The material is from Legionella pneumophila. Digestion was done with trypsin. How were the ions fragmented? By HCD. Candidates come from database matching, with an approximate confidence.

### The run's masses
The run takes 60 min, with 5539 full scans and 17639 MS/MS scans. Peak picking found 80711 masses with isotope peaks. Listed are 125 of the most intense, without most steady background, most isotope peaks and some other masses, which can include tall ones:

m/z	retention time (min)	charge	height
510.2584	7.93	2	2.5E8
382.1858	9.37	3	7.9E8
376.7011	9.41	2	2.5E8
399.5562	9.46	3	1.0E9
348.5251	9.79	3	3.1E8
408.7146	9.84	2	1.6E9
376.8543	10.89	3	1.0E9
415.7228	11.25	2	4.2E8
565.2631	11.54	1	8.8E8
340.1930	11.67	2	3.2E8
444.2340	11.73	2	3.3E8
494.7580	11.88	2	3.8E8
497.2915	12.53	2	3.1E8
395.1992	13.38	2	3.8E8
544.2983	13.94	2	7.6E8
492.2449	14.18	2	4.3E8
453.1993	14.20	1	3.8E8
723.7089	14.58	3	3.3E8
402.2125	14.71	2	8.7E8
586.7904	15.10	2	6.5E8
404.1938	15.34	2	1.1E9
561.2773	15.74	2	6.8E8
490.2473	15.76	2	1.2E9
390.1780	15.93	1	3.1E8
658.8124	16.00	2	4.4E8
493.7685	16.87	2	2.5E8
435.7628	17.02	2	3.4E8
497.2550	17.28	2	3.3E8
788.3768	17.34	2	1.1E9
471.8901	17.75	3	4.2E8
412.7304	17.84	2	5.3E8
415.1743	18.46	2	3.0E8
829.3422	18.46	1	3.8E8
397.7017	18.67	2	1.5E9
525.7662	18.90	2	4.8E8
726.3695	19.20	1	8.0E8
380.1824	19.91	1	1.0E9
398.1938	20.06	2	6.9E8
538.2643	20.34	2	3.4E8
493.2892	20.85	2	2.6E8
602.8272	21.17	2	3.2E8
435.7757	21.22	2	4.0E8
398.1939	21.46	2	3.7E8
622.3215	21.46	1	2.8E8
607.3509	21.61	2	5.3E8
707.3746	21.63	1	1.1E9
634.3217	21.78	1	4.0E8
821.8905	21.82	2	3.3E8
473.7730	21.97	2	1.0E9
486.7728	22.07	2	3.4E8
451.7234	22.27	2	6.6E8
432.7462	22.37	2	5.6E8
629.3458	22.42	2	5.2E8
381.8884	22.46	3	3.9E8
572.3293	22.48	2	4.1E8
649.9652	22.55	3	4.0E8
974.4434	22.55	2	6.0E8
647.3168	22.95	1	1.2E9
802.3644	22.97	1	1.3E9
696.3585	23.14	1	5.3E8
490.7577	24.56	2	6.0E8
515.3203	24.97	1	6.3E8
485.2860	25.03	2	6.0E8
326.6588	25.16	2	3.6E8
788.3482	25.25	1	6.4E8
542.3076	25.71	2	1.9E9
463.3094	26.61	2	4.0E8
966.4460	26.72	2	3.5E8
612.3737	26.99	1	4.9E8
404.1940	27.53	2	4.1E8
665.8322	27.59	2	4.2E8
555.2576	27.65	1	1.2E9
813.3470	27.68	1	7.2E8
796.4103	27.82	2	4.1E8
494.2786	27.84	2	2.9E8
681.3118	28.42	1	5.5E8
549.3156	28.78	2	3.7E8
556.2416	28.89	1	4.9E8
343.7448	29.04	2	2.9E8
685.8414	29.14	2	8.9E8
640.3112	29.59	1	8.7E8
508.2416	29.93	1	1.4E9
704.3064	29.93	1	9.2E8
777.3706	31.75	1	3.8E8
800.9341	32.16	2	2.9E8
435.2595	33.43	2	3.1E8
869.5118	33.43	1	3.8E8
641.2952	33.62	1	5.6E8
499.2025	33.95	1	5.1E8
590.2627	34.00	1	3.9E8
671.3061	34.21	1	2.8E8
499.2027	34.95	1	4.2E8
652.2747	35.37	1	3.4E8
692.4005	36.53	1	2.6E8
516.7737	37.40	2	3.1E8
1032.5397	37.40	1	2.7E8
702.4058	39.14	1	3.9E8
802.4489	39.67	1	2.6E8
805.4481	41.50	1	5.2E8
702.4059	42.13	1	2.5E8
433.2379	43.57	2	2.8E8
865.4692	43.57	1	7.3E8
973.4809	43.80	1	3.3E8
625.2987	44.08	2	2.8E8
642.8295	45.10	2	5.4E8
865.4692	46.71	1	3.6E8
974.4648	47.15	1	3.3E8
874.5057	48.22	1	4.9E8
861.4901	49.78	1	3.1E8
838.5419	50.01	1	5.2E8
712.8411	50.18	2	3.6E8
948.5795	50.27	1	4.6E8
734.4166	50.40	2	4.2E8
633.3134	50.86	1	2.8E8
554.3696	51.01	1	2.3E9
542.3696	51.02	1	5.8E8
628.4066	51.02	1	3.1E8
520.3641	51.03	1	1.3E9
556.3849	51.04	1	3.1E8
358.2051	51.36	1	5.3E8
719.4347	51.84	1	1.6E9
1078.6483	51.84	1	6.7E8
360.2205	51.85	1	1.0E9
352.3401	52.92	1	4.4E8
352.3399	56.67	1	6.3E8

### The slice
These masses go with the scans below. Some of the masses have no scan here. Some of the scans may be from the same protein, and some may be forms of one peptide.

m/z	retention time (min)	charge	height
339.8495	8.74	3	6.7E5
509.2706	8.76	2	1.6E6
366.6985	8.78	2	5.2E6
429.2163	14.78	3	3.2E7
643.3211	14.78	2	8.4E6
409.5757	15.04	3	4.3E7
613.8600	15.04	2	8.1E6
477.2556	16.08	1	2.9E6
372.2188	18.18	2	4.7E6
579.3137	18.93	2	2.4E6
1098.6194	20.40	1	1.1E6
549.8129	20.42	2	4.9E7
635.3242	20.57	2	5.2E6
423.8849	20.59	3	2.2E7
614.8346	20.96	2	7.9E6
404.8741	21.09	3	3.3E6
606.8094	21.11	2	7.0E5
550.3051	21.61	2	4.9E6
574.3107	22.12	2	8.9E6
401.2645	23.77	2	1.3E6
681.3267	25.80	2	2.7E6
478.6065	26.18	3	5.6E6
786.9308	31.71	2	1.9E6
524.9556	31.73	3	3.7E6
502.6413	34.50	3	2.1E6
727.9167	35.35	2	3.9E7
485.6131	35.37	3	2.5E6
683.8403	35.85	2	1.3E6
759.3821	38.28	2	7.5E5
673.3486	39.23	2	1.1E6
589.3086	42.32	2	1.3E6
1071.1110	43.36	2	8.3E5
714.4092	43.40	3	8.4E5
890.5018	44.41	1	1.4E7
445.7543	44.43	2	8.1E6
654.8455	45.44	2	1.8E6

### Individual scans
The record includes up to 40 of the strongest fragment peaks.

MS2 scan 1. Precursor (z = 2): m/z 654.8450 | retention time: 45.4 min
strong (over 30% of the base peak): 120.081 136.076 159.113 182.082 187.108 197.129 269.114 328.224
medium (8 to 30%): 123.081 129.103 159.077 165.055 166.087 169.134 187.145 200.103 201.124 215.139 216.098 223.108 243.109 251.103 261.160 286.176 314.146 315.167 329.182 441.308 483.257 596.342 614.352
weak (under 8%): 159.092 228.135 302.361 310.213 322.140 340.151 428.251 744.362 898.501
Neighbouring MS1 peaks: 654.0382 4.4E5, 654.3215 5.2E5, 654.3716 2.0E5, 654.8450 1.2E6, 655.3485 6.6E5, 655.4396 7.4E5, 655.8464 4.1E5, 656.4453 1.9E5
Fragment ions:
y1: 182.082
y2: 269.114
y3: 340.151
b2: 187.108
b3: 286.176
b6: 614.352
b9: 898.501
y2-H2O: 251.103
y3-H2O: 322.140
b5-H2O: 483.257
b6-H2O: 596.342
a2: 159.113
internal AS: 159.077
internal GAA: 200.103
internal VT: 201.124
internal TN: 216.098
internal NI: 228.135
internal NGA: 243.109
internal NGAA: 314.146
internal VTN: 315.167
internal TNI: 329.182
internal VTNI: 428.251
immonium Y: 136.076
Candidate: SVVTNILNGAASY
Confidence: high, 99%
Not ruled out: none close

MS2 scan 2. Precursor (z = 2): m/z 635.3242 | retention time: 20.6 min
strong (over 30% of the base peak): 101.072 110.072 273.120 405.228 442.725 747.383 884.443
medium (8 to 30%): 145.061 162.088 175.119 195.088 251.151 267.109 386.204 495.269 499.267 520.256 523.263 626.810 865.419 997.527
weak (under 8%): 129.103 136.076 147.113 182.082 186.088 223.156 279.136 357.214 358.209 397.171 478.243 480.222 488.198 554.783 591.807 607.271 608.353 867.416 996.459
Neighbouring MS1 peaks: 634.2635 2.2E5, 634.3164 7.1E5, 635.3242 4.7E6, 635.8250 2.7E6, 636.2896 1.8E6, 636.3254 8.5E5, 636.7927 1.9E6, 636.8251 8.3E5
Fragment ions:
y1: 175.119
y3: 405.228
y4: 520.256
y6: 747.383
y7: 884.443
y7++: 442.725
y8: 997.527
y8++: 499.267
y10++: 591.807
b2: 145.061
b3: 273.120
b4: 386.204
b5: 523.263
b8: 865.419
b9: 996.459
y7-NH3: 867.416
y9-NH3++: 554.783
a4: 358.209
a5: 495.269
parent-NH3++: 626.810
internal GQ: 186.088
internal IH-CO: 223.156
internal IH: 251.151
internal HLND: 480.222
immonium Q: 101.072
immonium H: 110.072
Candidate: SGQIHLNDMVR
Confidence: high, 99%
Not ruled out: none close

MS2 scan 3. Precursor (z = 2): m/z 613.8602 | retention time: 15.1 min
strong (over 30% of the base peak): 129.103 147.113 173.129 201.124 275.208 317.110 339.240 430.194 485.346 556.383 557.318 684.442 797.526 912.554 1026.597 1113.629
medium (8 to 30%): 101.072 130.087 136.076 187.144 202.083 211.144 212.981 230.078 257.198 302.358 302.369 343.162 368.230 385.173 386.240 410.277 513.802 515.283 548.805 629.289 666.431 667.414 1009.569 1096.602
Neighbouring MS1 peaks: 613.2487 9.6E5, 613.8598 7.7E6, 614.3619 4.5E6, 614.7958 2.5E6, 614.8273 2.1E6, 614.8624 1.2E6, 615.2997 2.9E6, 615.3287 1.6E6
Fragment ions:
y1: 147.113
y2: 275.208
y4: 485.346
y5: 556.383
y6: 684.442
y7: 797.526
y8: 912.554
y9: 1026.597
y9++: 513.802
y10: 1113.629
y10++: 557.318
b2: 201.124
b4: 430.194
y1-H2O: 129.103
y1-NH3: 130.087
y2-H2O: 257.198
y6-NH3: 667.414
y9-NH3: 1009.569
y10-NH3: 1096.602
y10-NH3++: 548.805
a2: 173.129
internal SN: 202.083
internal PI: 211.144
internal ND: 230.078
internal SND: 317.110
internal PIK: 339.240
internal NDL: 343.162
internal APIK: 410.277
immonium Q: 101.072
Candidate: ISNDLQAPIKK
Confidence: high, 99%
Not ruled out: none close

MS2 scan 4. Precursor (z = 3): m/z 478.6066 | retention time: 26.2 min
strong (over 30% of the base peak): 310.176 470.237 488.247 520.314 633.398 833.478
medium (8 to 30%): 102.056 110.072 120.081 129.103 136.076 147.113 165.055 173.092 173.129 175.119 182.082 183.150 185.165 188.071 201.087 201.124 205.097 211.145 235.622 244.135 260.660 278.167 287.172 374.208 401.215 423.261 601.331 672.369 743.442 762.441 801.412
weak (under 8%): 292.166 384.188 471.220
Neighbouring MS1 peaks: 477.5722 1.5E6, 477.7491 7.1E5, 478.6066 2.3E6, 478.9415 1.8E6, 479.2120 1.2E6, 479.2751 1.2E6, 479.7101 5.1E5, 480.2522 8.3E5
Fragment ions:
y1: 147.113
y2: 310.176
y3: 423.261
y4: 520.314
y4++: 260.660
y5: 633.398
y6: 762.441
y7: 833.478
b4: 401.215
b5: 488.247
b6: 601.331
b7: 672.369
b8: 801.412
y1-H2O: 129.103
b4-NH3: 384.188
b5-H2O: 470.237
b5-NH3: 471.220
b5-H2O++: 235.622
b6-H2O++: 292.166
internal AE-CO: 173.092
internal SI-CO: 173.129
internal LP-CO: 183.150
internal AE: 201.087
internal SI: 201.124
internal LP: 211.145
internal PLY: 374.208
immonium E: 102.056
immonium Y: 136.076
Candidate: KSGQSIAELPLYK
Confidence: low, 50%
Not ruled out: KSGQSIAEIPLYK (low, 50%)
The I/L forms fit the peaks equally well.

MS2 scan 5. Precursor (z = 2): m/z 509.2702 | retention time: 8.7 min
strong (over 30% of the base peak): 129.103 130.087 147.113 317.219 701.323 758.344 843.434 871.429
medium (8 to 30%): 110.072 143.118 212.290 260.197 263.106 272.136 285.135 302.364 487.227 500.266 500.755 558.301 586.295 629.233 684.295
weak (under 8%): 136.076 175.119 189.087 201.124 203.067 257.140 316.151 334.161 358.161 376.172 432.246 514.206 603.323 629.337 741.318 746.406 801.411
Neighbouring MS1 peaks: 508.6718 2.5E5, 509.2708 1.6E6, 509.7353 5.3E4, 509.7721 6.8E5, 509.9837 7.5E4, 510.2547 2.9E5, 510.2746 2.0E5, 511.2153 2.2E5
Fragment ions:
y1: 147.113
y2: 260.197
y3: 317.219
y4: 432.246
y7: 746.406
b2: 272.136
b4: 487.227
b5: 586.295
b6: 701.323
b7: 758.344
b8: 871.429
y1-H2O: 129.103
y1-NH3: 130.087
b5-NH3++: 285.135
b6-NH3: 684.295
b7-NH3: 741.318
a5: 558.301
a8: 843.434
parent-H2O++: 500.266
parent-NH3++: 500.755
internal DS: 203.067
Candidate: RDSQVDGIK
Confidence: high, 99%
Not ruled out: none close

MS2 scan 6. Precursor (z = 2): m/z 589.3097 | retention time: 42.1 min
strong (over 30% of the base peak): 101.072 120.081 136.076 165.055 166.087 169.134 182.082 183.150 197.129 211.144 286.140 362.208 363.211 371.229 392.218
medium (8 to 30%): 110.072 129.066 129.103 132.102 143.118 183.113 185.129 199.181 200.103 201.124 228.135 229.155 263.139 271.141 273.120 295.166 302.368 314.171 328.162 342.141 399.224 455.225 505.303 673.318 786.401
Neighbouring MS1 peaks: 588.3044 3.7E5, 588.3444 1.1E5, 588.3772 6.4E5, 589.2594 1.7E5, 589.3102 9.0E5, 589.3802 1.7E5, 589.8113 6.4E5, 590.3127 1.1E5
Fragment ions:
y1: 182.082
y2: 295.166
y3: 392.218
y4: 505.303
b3: 273.120
b7: 673.318
b8: 786.401
b4-H2O: 342.141
b5-H2O: 455.225
internal IAE: 314.171
immonium Q: 101.072
immonium Y: 136.076
Candidate: SGQSIAELPLY
Confidence: low, 50%
Not ruled out: SGQSIAEIPLY (low, 50%)
The I/L forms fit the peaks equally well.

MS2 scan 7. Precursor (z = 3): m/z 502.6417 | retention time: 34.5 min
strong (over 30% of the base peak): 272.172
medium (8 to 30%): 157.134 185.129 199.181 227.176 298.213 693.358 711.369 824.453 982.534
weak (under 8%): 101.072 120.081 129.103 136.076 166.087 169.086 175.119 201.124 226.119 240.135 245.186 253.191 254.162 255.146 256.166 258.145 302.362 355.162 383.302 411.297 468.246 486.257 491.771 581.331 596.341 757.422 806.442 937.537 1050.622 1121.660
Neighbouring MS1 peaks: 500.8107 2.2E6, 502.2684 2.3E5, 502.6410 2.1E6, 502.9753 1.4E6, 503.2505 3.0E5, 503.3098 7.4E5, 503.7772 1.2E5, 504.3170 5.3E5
Fragment ions:
y1: 175.119
y2: 272.172
y6: 757.422
y8: 982.534
y8++: 491.771
b2: 185.129
b3: 298.213
b4: 411.297
y2-H2O: 254.162
y2-NH3: 255.146
y10-NH3++: 596.341
a2: 157.134
a4: 383.302
internal LI-CO: 199.181
internal PQ: 226.119
internal LI: 227.176
internal PQE: 355.162
internal IPQE: 468.246
internal EIKD: 486.257
internal PQEIKD: 711.369
immonium Q: 101.072
Candidate: LALIIPQEIKDPR
Confidence: high, 99%
Not ruled out: none close

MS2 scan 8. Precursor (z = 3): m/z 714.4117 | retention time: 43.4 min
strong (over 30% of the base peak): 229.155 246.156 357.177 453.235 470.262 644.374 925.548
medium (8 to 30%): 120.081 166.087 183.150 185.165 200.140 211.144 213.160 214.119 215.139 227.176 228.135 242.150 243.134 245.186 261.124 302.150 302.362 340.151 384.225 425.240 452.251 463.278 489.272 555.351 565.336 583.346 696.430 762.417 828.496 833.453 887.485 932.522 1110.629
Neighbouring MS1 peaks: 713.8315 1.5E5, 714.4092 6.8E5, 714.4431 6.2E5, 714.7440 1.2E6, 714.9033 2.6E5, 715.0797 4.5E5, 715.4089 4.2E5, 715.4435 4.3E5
Fragment ions:
y2: 246.156
y6: 644.374
y8: 828.496
y9: 925.548
y9++: 463.278
y11: 1110.629
b2: 213.160
b4: 384.225
b8: 762.417
b10: 932.522
a2: 185.165
internal IAG: 242.150
internal PPSVA: 452.251
Candidate: LVGNPPPSVAVNAPIAGIIDAR
Confidence: fairly high, 90%
Not ruled out: none close

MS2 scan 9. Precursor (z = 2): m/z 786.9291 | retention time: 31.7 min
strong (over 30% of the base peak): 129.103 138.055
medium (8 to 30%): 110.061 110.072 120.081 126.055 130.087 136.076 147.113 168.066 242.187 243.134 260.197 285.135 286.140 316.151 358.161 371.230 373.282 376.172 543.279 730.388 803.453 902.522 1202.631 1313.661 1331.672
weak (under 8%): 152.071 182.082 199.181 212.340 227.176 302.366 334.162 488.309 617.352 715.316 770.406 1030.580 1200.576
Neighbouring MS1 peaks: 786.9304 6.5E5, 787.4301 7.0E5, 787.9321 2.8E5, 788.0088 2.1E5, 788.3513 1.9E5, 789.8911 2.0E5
Fragment ions:
y1: 147.113
y2: 260.197
y3: 373.282
y4: 488.309
y5: 617.352
y7: 803.453
y8: 902.522
y9: 1030.580
y11: 1202.631
y12: 1331.672
y13++: 730.388
b2: 242.187
b3: 371.230
b5: 543.279
b7: 770.406
b11: 1200.576
b12: 1313.661
y1-H2O: 129.103
y1-NH3: 130.087
internal SVE: 316.151
internal EDL: 358.161
Candidate: IKEGDQVSVEDLLK
Confidence: high, 99%
Not ruled out: none close

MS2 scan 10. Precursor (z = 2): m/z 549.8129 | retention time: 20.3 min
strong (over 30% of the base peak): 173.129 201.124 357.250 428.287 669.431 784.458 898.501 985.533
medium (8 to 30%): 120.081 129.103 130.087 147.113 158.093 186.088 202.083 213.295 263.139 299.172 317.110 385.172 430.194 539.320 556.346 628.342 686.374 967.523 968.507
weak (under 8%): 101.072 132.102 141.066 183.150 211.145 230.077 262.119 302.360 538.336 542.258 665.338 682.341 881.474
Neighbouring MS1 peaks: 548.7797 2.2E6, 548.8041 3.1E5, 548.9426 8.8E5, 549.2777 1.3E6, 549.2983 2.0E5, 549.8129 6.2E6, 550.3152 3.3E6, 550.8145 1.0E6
Against scan 3, the neutral mass is about 128.09 Da lighter. Recurring here: scan 3's b2, b4 and y1. Shifted by that mass: scan 3's y4 to 357.250 (y3 here), y5 to 428.287 (y4 here), y6 to 556.346 (y5 here), y7 to 669.431 (y6 here), y8 to 784.458 (y7 here).
Fragment ions:
y1: 147.113
y3: 357.250
y4: 428.287
y5: 556.346
y6: 669.431
y7: 784.458
y8: 898.501
y9: 985.533
b2: 201.124
b4: 430.194
y1-H2O: 129.103
y1-NH3: 130.087
y5-NH3: 539.320
y8-NH3: 881.474
y9-H2O: 967.523
y9-NH3: 968.507
a2: 173.129
internal PI-CO: 183.150
internal SN: 202.083
internal PI: 211.145
internal ND: 230.077
internal SND: 317.110
immonium Q: 101.072
Candidate: ISNDLQAPIK
Confidence: high, 99%
Not ruled out: none close

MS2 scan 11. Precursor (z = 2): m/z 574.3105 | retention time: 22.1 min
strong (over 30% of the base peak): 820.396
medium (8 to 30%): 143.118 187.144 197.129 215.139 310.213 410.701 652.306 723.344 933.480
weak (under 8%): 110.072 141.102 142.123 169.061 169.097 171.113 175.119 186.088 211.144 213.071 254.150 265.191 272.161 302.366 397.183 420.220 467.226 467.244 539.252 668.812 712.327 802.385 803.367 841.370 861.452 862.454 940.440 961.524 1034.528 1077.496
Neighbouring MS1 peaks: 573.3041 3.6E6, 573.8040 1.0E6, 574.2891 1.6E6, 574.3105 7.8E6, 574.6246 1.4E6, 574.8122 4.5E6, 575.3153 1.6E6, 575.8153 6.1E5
Fragment ions:
y1: 175.119
y3: 467.226
y5: 652.306
y6: 723.344
y7: 820.396
y7++: 410.701
y8: 933.480
y8++: 467.244
y9: 1034.528
b2: 215.139
y7-H2O: 802.385
y7-NH3: 803.367
b2-H2O: 197.129
b3-H2O: 310.213
a2: 187.144
internal PA-CO: 141.102
internal PA: 169.097
internal GQ: 186.088
internal IP: 211.144
Candidate: ITIPAGQYER
Confidence: high, 99%
Not ruled out: none close

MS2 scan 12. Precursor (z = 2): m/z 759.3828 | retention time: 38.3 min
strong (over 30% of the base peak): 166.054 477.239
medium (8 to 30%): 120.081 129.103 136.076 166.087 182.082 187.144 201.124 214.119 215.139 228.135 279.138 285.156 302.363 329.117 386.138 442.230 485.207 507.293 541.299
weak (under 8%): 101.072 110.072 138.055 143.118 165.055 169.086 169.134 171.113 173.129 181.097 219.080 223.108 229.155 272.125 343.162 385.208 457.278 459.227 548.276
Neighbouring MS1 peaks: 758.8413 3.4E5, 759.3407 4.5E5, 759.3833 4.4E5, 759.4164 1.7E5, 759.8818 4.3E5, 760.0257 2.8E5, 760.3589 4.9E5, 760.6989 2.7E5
Fragment ions:
y1: 166.054
y2: 279.138
y4: 477.239
y5: 548.276
b2: 214.119
b4: 442.230
b5: 541.299
y2-CH4SO: 215.139
y4-H2O: 459.227
internal NL: 228.135
internal NLD: 343.162
Candidate: VNLDVINSDAPTLM(+15.99)
Confidence: high, 99%
Not ruled out: none close

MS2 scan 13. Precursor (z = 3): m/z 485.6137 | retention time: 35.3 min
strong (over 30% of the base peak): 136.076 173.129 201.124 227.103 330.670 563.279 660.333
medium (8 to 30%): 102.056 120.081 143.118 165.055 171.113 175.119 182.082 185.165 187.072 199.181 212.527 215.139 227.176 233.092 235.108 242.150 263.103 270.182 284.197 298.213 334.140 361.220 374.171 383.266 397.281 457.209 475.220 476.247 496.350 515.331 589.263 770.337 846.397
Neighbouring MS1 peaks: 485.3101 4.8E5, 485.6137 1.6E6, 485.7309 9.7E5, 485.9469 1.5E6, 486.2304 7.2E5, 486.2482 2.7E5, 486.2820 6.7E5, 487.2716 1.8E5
Fragment ions:
y1: 175.119
y3: 361.220
y4: 476.247
y5: 563.279
y6: 660.333
y6++: 330.670
y8: 846.397
b2: 227.176
b3: 298.213
b4: 397.281
b5: 496.350
a2: 199.181
internal AVV: 270.182
internal LAV: 284.197
internal LAVV: 383.266
immonium E: 102.056
Candidate: LLAVVLGEPSDSVR
Confidence: high, 99%
Not ruled out: none close

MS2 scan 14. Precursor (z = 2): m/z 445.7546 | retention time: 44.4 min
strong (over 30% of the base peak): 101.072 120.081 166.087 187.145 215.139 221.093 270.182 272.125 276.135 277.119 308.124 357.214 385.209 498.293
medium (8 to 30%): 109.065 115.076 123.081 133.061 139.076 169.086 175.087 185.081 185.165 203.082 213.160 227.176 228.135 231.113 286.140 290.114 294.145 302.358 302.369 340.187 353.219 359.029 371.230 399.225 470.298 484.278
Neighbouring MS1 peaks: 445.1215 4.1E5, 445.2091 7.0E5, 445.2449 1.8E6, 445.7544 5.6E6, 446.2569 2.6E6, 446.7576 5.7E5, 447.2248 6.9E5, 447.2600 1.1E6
Fragment ions:
y1: 166.087
y2: 294.145
b3: 272.125
b4: 385.209
b5: 498.293
y2-H2O: 276.135
y2-NH3: 277.119
a4: 357.214
a5: 470.298
internal GDI: 286.140
internal GDII: 399.225
immonium Q: 101.072
immonium F: 120.081
Candidate: VGDIIVQF
Confidence: high, 99%
Not ruled out: none close

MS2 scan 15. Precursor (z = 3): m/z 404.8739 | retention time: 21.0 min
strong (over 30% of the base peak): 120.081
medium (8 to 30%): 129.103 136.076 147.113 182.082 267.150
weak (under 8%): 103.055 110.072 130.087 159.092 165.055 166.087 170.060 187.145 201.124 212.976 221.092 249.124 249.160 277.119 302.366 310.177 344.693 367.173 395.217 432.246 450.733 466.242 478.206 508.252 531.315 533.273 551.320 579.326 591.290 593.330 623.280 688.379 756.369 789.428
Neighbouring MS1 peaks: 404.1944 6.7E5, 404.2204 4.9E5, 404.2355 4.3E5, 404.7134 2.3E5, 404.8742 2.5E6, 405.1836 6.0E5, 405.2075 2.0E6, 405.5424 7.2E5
Fragment ions:
y1: 147.113
y2: 310.177
y4: 551.320
y5: 688.379
y5++: 344.693
y6: 789.428
y6++: 395.217
y8++: 533.273
y1-H2O: 129.103
y1-NH3: 130.087
y7-H2O++: 450.733
a2: 267.150
internal FE-CO: 249.124
internal FE: 277.119
internal THQ: 367.173
immonium H: 110.072
immonium F: 120.081
immonium Y: 136.076
Candidate: FFETHQLYK
Confidence: high, 98%
Not ruled out: none close

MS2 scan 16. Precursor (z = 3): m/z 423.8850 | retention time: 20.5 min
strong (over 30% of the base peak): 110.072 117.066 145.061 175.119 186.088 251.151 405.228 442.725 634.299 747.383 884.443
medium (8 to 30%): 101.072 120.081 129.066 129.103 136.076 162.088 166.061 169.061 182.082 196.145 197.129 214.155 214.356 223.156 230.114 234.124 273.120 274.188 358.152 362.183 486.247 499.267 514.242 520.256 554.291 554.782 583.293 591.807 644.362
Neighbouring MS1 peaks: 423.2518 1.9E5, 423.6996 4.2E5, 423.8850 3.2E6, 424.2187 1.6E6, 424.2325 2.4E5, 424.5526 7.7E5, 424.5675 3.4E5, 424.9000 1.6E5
Same neutral mass as scan 2, at another charge and at about the same time. Shared peaks include that scan's y1, y3, y4, y6, y7, y7++, y8++ and y10++.
Fragment ions:
y1: 175.119
y2: 274.188
y3: 405.228
y4: 520.256
y5: 634.299
y6: 747.383
y7: 884.443
y7++: 442.725
y8++: 499.267
y10++: 591.807
b2: 145.061
b3: 273.120
y9-H2O++: 554.291
y9-NH3++: 554.782
y10-NH3++: 583.293
a2: 117.066
internal GQ: 186.088
internal IH-CO: 223.156
internal IH: 251.151
immonium Q: 101.072
immonium H: 110.072
Candidate: SGQIHLNDMVR
Confidence: high, 99%
Not ruled out: none close

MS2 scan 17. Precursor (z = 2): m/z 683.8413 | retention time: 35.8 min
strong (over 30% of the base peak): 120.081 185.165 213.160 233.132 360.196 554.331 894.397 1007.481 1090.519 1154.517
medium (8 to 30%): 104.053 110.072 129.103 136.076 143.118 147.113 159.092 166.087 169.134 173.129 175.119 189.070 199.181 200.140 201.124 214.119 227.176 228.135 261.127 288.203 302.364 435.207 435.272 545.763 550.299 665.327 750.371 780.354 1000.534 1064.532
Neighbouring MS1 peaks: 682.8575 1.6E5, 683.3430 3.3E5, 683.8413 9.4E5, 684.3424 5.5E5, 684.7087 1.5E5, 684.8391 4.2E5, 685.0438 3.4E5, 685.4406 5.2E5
Fragment ions:
y1: 175.119
y2: 288.203
y3: 435.272
y4: 550.299
y5: 665.327
y6: 780.354
y7: 894.397
y8: 1007.481
y9: 1154.517
b2: 213.160
b3: 360.196
y9-CH4SO: 1090.519
a2: 185.165
internal LN-CO: 200.140
internal LN: 228.135
internal M(+15.99)L-CO: 233.132
internal M(+15.99)L: 261.127
immonium M: 104.053
immonium F: 120.081
Candidate: LVM(+15.99)LNDDDFLR
Confidence: high, 99%
Not ruled out: none close

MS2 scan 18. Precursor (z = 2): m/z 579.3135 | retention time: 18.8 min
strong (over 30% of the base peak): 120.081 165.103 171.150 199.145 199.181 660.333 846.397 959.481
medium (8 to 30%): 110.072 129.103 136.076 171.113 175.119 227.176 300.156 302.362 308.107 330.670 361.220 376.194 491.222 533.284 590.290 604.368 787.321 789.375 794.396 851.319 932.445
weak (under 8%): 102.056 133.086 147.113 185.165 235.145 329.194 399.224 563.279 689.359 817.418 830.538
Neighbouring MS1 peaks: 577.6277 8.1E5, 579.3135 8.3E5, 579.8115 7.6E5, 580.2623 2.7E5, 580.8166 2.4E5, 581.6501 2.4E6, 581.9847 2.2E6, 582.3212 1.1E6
Compared with scan 13, this peptide measures about 297.21 Da lighter. The peaks in common include scan 13's y1, y3, y5, y6, y6++ and y8. Shifted by that mass: scan 13's b5 to 199.145 (b2 here).
Fragment ions:
y1: 175.119
y3: 361.220
y5: 563.279
y6: 660.333
y6++: 330.670
y7: 789.375
y8: 846.397
y9: 959.481
b2: 199.145
a2: 171.150
internal LG: 171.113
internal LGE: 300.156
internal VLGE: 399.224
immonium E: 102.056
Candidate: VVLGEPSDSVR
Confidence: high, 99%
Not ruled out: none close

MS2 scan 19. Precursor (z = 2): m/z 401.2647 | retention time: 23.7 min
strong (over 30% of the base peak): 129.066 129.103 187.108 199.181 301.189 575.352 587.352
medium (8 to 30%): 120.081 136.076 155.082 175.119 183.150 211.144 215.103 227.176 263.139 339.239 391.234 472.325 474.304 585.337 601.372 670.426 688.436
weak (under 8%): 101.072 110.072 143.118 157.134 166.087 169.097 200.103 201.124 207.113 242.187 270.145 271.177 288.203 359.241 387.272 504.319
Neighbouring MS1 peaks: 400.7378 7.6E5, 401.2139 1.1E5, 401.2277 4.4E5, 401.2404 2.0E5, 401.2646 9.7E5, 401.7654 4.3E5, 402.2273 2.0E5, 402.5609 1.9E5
Fragment ions:
y1: 175.119
y2: 288.203
y3: 387.272
y4: 474.304
y5: 575.352
y6: 688.436
b2: 227.176
y2-NH3: 271.177
y6-H2O: 670.426
a2: 199.181
Candidate: LLTSVIR
Confidence: low, 50%
Not ruled out: LITSVIR (low, 50%)
The I/L forms fit the peaks equally well.

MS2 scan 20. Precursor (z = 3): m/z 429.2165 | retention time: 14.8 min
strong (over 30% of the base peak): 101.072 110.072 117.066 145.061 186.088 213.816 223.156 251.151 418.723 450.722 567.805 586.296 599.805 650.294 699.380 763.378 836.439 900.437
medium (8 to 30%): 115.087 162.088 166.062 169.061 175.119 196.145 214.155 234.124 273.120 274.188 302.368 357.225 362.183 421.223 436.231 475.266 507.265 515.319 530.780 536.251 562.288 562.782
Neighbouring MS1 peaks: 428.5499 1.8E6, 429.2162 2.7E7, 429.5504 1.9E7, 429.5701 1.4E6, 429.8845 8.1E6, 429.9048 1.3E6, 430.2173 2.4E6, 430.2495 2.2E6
Compared with scan 2, the neutral mass is about 15.99 Da heavier. Recurring here: scan 2's b2, b3 and y1. Moved by the same mass, divided by the ion's charge: scan 2's y3 to 421.223, y4 to 536.251, y6 to 763.378, y7 to 900.437, y7++ to 450.722.
Fragment ions:
y1: 175.119
y2: 274.188
y3: 421.223
y4: 536.251
y5: 650.294
y6: 763.378
y7: 900.437
y7++: 450.722
y8++: 507.265
y10++: 599.805
b2: 145.061
b3: 273.120
y3-CH4SO: 357.225
y5-CH4SO: 586.296
y6-CH4SO: 699.380
y7-CH4SO: 836.439
y7-CH4SO++: 418.723
y8-CH4SO++: 475.266
y9-H2O++: 562.288
y9-NH3++: 562.782
y10-CH4SO++: 567.805
a2: 117.066
internal GQ: 186.088
internal IH-CO: 223.156
internal IH: 251.151
internal GQIH: 436.231
immonium Q: 101.072
immonium H: 110.072
Candidate: SGQIHLNDM(+15.99)VR
Confidence: high, 99%
Not ruled out: none close

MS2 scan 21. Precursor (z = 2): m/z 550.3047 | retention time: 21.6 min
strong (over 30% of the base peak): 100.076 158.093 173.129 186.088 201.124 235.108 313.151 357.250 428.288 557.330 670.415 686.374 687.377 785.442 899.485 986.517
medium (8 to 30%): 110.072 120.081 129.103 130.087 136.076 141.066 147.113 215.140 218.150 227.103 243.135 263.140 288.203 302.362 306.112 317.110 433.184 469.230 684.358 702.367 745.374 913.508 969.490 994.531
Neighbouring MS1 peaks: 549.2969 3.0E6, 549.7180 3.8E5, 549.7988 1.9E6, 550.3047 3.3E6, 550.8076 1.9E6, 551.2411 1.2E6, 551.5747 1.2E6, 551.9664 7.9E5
Compared with scan 10, the neutral mass is about 0.98 Da heavier. Recurring here: scan 10's b2, y1, y3 and y4. Moved by the same mass: scan 10's y5 to 557.330, y6 to 670.415, y7 to 785.442, y8 to 899.485, y9 to 986.517.
Fragment ions:
y1: 147.113
y3: 357.250
y4: 428.288
y5: 557.330
y6: 670.415
y7: 785.442
y8: 899.485
y9: 986.517
b2: 201.124
y1-H2O: 129.103
y1-NH3: 130.087
y9-NH3: 969.490
a2: 173.129
internal LQ(+0.98)-CO: 215.140
internal LQ(+0.98): 243.135
internal SND: 317.110
Candidate: ISNDLQ(+0.98)APIK
Confidence: high, 99%
Not ruled out: none close

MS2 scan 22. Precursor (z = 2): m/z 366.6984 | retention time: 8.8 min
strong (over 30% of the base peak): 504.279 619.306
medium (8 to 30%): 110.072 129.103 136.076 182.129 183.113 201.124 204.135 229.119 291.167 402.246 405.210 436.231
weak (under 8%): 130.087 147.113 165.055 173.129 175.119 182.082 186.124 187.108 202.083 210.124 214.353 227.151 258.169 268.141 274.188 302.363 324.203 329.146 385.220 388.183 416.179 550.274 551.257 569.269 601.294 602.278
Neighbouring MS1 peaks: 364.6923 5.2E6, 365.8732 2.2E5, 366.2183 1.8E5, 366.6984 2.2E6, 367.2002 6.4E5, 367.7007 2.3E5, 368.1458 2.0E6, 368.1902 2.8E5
Fragment ions:
y1: 147.113
y2: 204.135
y3: 291.167
y4: 405.210
y5: 504.279
y6: 619.306
b2: 229.119
y1-H2O: 129.103
y1-NH3: 130.087
y2-H2O: 186.124
y2-NH3: 187.108
y4-NH3: 388.183
y6-H2O: 601.294
y6-NH3: 602.278
a2: 201.124
internal NS: 202.083
internal DVN: 329.146
internal DVNS: 416.179
Candidate: IDVNSGK
Confidence: high, 99%
Not ruled out: none close

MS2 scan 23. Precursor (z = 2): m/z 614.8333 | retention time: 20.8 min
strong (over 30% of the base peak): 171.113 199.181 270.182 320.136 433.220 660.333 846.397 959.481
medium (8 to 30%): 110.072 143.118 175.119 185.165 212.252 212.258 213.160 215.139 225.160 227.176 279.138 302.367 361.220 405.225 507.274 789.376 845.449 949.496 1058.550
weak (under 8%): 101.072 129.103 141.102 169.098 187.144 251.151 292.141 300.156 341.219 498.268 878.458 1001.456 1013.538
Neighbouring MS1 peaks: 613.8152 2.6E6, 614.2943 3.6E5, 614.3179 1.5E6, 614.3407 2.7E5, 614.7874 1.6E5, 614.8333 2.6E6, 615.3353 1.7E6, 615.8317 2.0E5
Relative to scan 18, the neutral mass is about 71.04 Da heavier. Shared peaks include that scan's y1, y3, y6, y7, y8 and y9. Moved by the same mass: that scan's b2 to 270.182 (b3 here).
Fragment ions:
y1: 175.119
y3: 361.220
y6: 660.333
y7: 789.376
y8: 846.397
y9: 959.481
y10: 1058.550
b2: 171.113
b3: 270.182
a2: 143.118
internal VL-CO: 185.165
internal VL: 213.160
internal LGE: 300.156
Candidate: AVVLGEPSDSVR
Confidence: high, 99%
Not ruled out: none close

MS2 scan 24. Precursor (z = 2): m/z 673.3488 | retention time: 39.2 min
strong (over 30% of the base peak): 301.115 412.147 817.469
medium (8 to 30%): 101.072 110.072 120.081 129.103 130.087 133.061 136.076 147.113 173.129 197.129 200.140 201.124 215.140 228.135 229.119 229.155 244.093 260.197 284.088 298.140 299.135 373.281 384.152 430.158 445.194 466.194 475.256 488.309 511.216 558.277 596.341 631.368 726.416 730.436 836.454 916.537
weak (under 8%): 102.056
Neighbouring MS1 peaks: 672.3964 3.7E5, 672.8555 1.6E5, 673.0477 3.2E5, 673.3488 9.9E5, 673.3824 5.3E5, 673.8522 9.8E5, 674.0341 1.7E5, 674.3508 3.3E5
Against scan 9, the neutral mass is about 227.16 Da lighter. The peaks in common include that scan's y1, y2, y3 and y4.
Fragment ions:
y1: 147.113
y2: 260.197
y3: 373.281
y4: 488.309
y5: 631.368
y6: 730.436
y7: 817.469
y8: 916.537
b4: 430.158
y1-H2O: 129.103
y1-NH3: 130.087
b3-H2O: 284.088
b4-H2O: 412.147
b5-H2O: 511.216
a1: 102.056
internal QV-CO: 200.140
internal DL-CO: 201.124
internal QV: 228.135
internal DL: 229.119
internal DQ: 244.093
internal GDQ: 301.115
internal SVE(+14.02)D: 445.194
immonium Q: 101.072
Candidate: EGDQVSVE(+14.02)DLLK
Confidence: fairly high, 90%
Not ruled out: none close

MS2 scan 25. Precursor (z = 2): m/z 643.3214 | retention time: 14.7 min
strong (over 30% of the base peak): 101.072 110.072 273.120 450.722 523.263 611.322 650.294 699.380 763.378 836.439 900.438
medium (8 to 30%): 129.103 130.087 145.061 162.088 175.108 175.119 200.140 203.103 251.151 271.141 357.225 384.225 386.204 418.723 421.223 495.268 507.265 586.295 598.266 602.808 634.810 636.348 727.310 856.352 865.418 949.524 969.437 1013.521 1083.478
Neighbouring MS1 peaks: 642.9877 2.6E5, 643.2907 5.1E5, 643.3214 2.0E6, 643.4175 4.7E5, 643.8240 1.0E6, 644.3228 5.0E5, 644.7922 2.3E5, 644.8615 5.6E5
Same neutral mass as scan 20, in a different charge state and at about the same time. Recurring here: that scan's b3, y1, y3, y5, y6, y7, y7++ and y8++.
Fragment ions:
y1: 175.119
y3: 421.223
y5: 650.294
y6: 763.378
y7: 900.438
y7++: 450.722
y8: 1013.521
y8++: 507.265
b2: 145.061
b3: 273.120
b4: 386.204
b5: 523.263
b6: 636.348
b8: 865.418
y3-CH4SO: 357.225
y5-CH4SO: 586.295
y6-CH4SO: 699.380
y7-CH4SO: 836.439
y7-CH4SO++: 418.723
y8-CH4SO: 949.524
a5: 495.268
parent-CH4SO++: 611.322
parent-NH3++: 634.810
internal IH: 251.151
immonium Q: 101.072
immonium H: 110.072
Candidate: SGQIHLNDM(+15.99)VR
Confidence: high, 99%
Not ruled out: none close

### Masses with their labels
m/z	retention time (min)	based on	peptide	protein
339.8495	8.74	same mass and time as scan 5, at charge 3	RDSQVDGIK	serine-type D-Ala-D-Ala carboxypeptidase (A0A4T1ZLM0)
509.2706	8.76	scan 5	RDSQVDGIK	serine-type D-Ala-D-Ala carboxypeptidase (A0A4T1ZLM0)
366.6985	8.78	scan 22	IDVNSGK	serine-type D-Ala-D-Ala carboxypeptidase (A0A4T1ZLM0)
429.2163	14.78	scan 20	SGQIHLNDM(+15.99)VR	serine-type D-Ala-D-Ala carboxypeptidase (A0A4T1ZLM0)
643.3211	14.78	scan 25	SGQIHLNDM(+15.99)VR	serine-type D-Ala-D-Ala carboxypeptidase (A0A4T1ZLM0)
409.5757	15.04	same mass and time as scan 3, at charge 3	ISNDLQAPIKK	serine-type D-Ala-D-Ala carboxypeptidase (A0A4T1ZLM0)
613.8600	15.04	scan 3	ISNDLQAPIKK	serine-type D-Ala-D-Ala carboxypeptidase (A0A4T1ZLM0)
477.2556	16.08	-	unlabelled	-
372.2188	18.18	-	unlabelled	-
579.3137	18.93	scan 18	VVLGEPSDSVR	serine-type D-Ala-D-Ala carboxypeptidase (A0A4T1ZLM0)
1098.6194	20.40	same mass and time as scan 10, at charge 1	ISNDLQAPIK	serine-type D-Ala-D-Ala carboxypeptidase (A0A4T1ZLM0)
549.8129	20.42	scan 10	ISNDLQAPIK	serine-type D-Ala-D-Ala carboxypeptidase (A0A4T1ZLM0)
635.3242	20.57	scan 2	SGQIHLNDMVR	serine-type D-Ala-D-Ala carboxypeptidase (A0A4T1ZLM0)
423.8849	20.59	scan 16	SGQIHLNDMVR	serine-type D-Ala-D-Ala carboxypeptidase (A0A4T1ZLM0)
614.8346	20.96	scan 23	AVVLGEPSDSVR	serine-type D-Ala-D-Ala carboxypeptidase (A0A4T1ZLM0)
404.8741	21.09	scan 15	FFETHQLYK	serine-type D-Ala-D-Ala carboxypeptidase (A0A4T1ZLM0)
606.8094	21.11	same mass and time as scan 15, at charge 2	FFETHQLYK	serine-type D-Ala-D-Ala carboxypeptidase (A0A4T1ZLM0)
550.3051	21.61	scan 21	ISNDLQ(+0.98)APIK	serine-type D-Ala-D-Ala carboxypeptidase (A0A4T1ZLM0)
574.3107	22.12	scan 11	ITIPAGQYER	serine-type D-Ala-D-Ala carboxypeptidase (A0A4T1ZLM0)
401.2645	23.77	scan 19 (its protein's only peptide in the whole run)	LLTSVIR (I or L uncertain)	lspK (rests on one peptide)
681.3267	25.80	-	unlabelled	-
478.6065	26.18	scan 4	KSGQSIAELPLYK (I or L uncertain)	serine-type D-Ala-D-Ala carboxypeptidase (A0A4T1ZLM0)
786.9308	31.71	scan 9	IKEGDQVSVEDLLK	serine-type D-Ala-D-Ala carboxypeptidase (A0A4T1ZLM0)
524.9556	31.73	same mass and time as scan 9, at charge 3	IKEGDQVSVEDLLK	serine-type D-Ala-D-Ala carboxypeptidase (A0A4T1ZLM0)
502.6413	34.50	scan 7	LALIIPQEIKDPR	rbfA
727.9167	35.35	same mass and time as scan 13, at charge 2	LLAVVLGEPSDSVR	serine-type D-Ala-D-Ala carboxypeptidase (A0A4T1ZLM0)
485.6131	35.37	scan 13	LLAVVLGEPSDSVR	serine-type D-Ala-D-Ala carboxypeptidase (A0A4T1ZLM0)
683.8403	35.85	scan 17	LVM(+15.99)LNDDDFLR	ubiH
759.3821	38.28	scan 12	VNLDVINSDAPTLM(+15.99)	Pilus assembly protein PilM (A0AAN5T065)
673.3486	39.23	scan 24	EGDQVSVE(+14.02)DLLK	serine-type D-Ala-D-Ala carboxypeptidase (A0A4T1ZLM0)
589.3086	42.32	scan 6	SGQSIAELPLY (I or L uncertain)	serine-type D-Ala-D-Ala carboxypeptidase (A0A4T1ZLM0)
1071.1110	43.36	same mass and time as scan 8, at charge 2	LVGNPPPSVAVNAPIAGIIDAR	ceaB
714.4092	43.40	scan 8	LVGNPPPSVAVNAPIAGIIDAR	ceaB
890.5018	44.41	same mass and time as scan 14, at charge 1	VGDIIVQF	serine-type D-Ala-D-Ala carboxypeptidase (A0A4T1ZLM0)
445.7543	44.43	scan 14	VGDIIVQF	serine-type D-Ala-D-Ala carboxypeptidase (A0A4T1ZLM0)
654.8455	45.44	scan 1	SVVTNILNGAASY	rbfA

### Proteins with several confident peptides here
- Scans 1 and 7: 2 peptides of Ribosome-binding factor A (rbfA, Q5ZRV5). These scans cover residues 19-31 and 62-74 of its 123 residues.
- Scans 2, 3, 4, 5, 6, 9, 10, 11, 13, 14, 15, 16, 18, 20, 21, 22, 23, 24 and 25: 15 peptides of serine-type D-Ala-D-Ala carboxypeptidase (JBK99_02155, A0A4T1ZLM0). These scans cover residues 86-92, 123-133, 148-161, 261-269, 291-304, 318-338, 354-363, 370-380 and 384-391 of its 430 residues.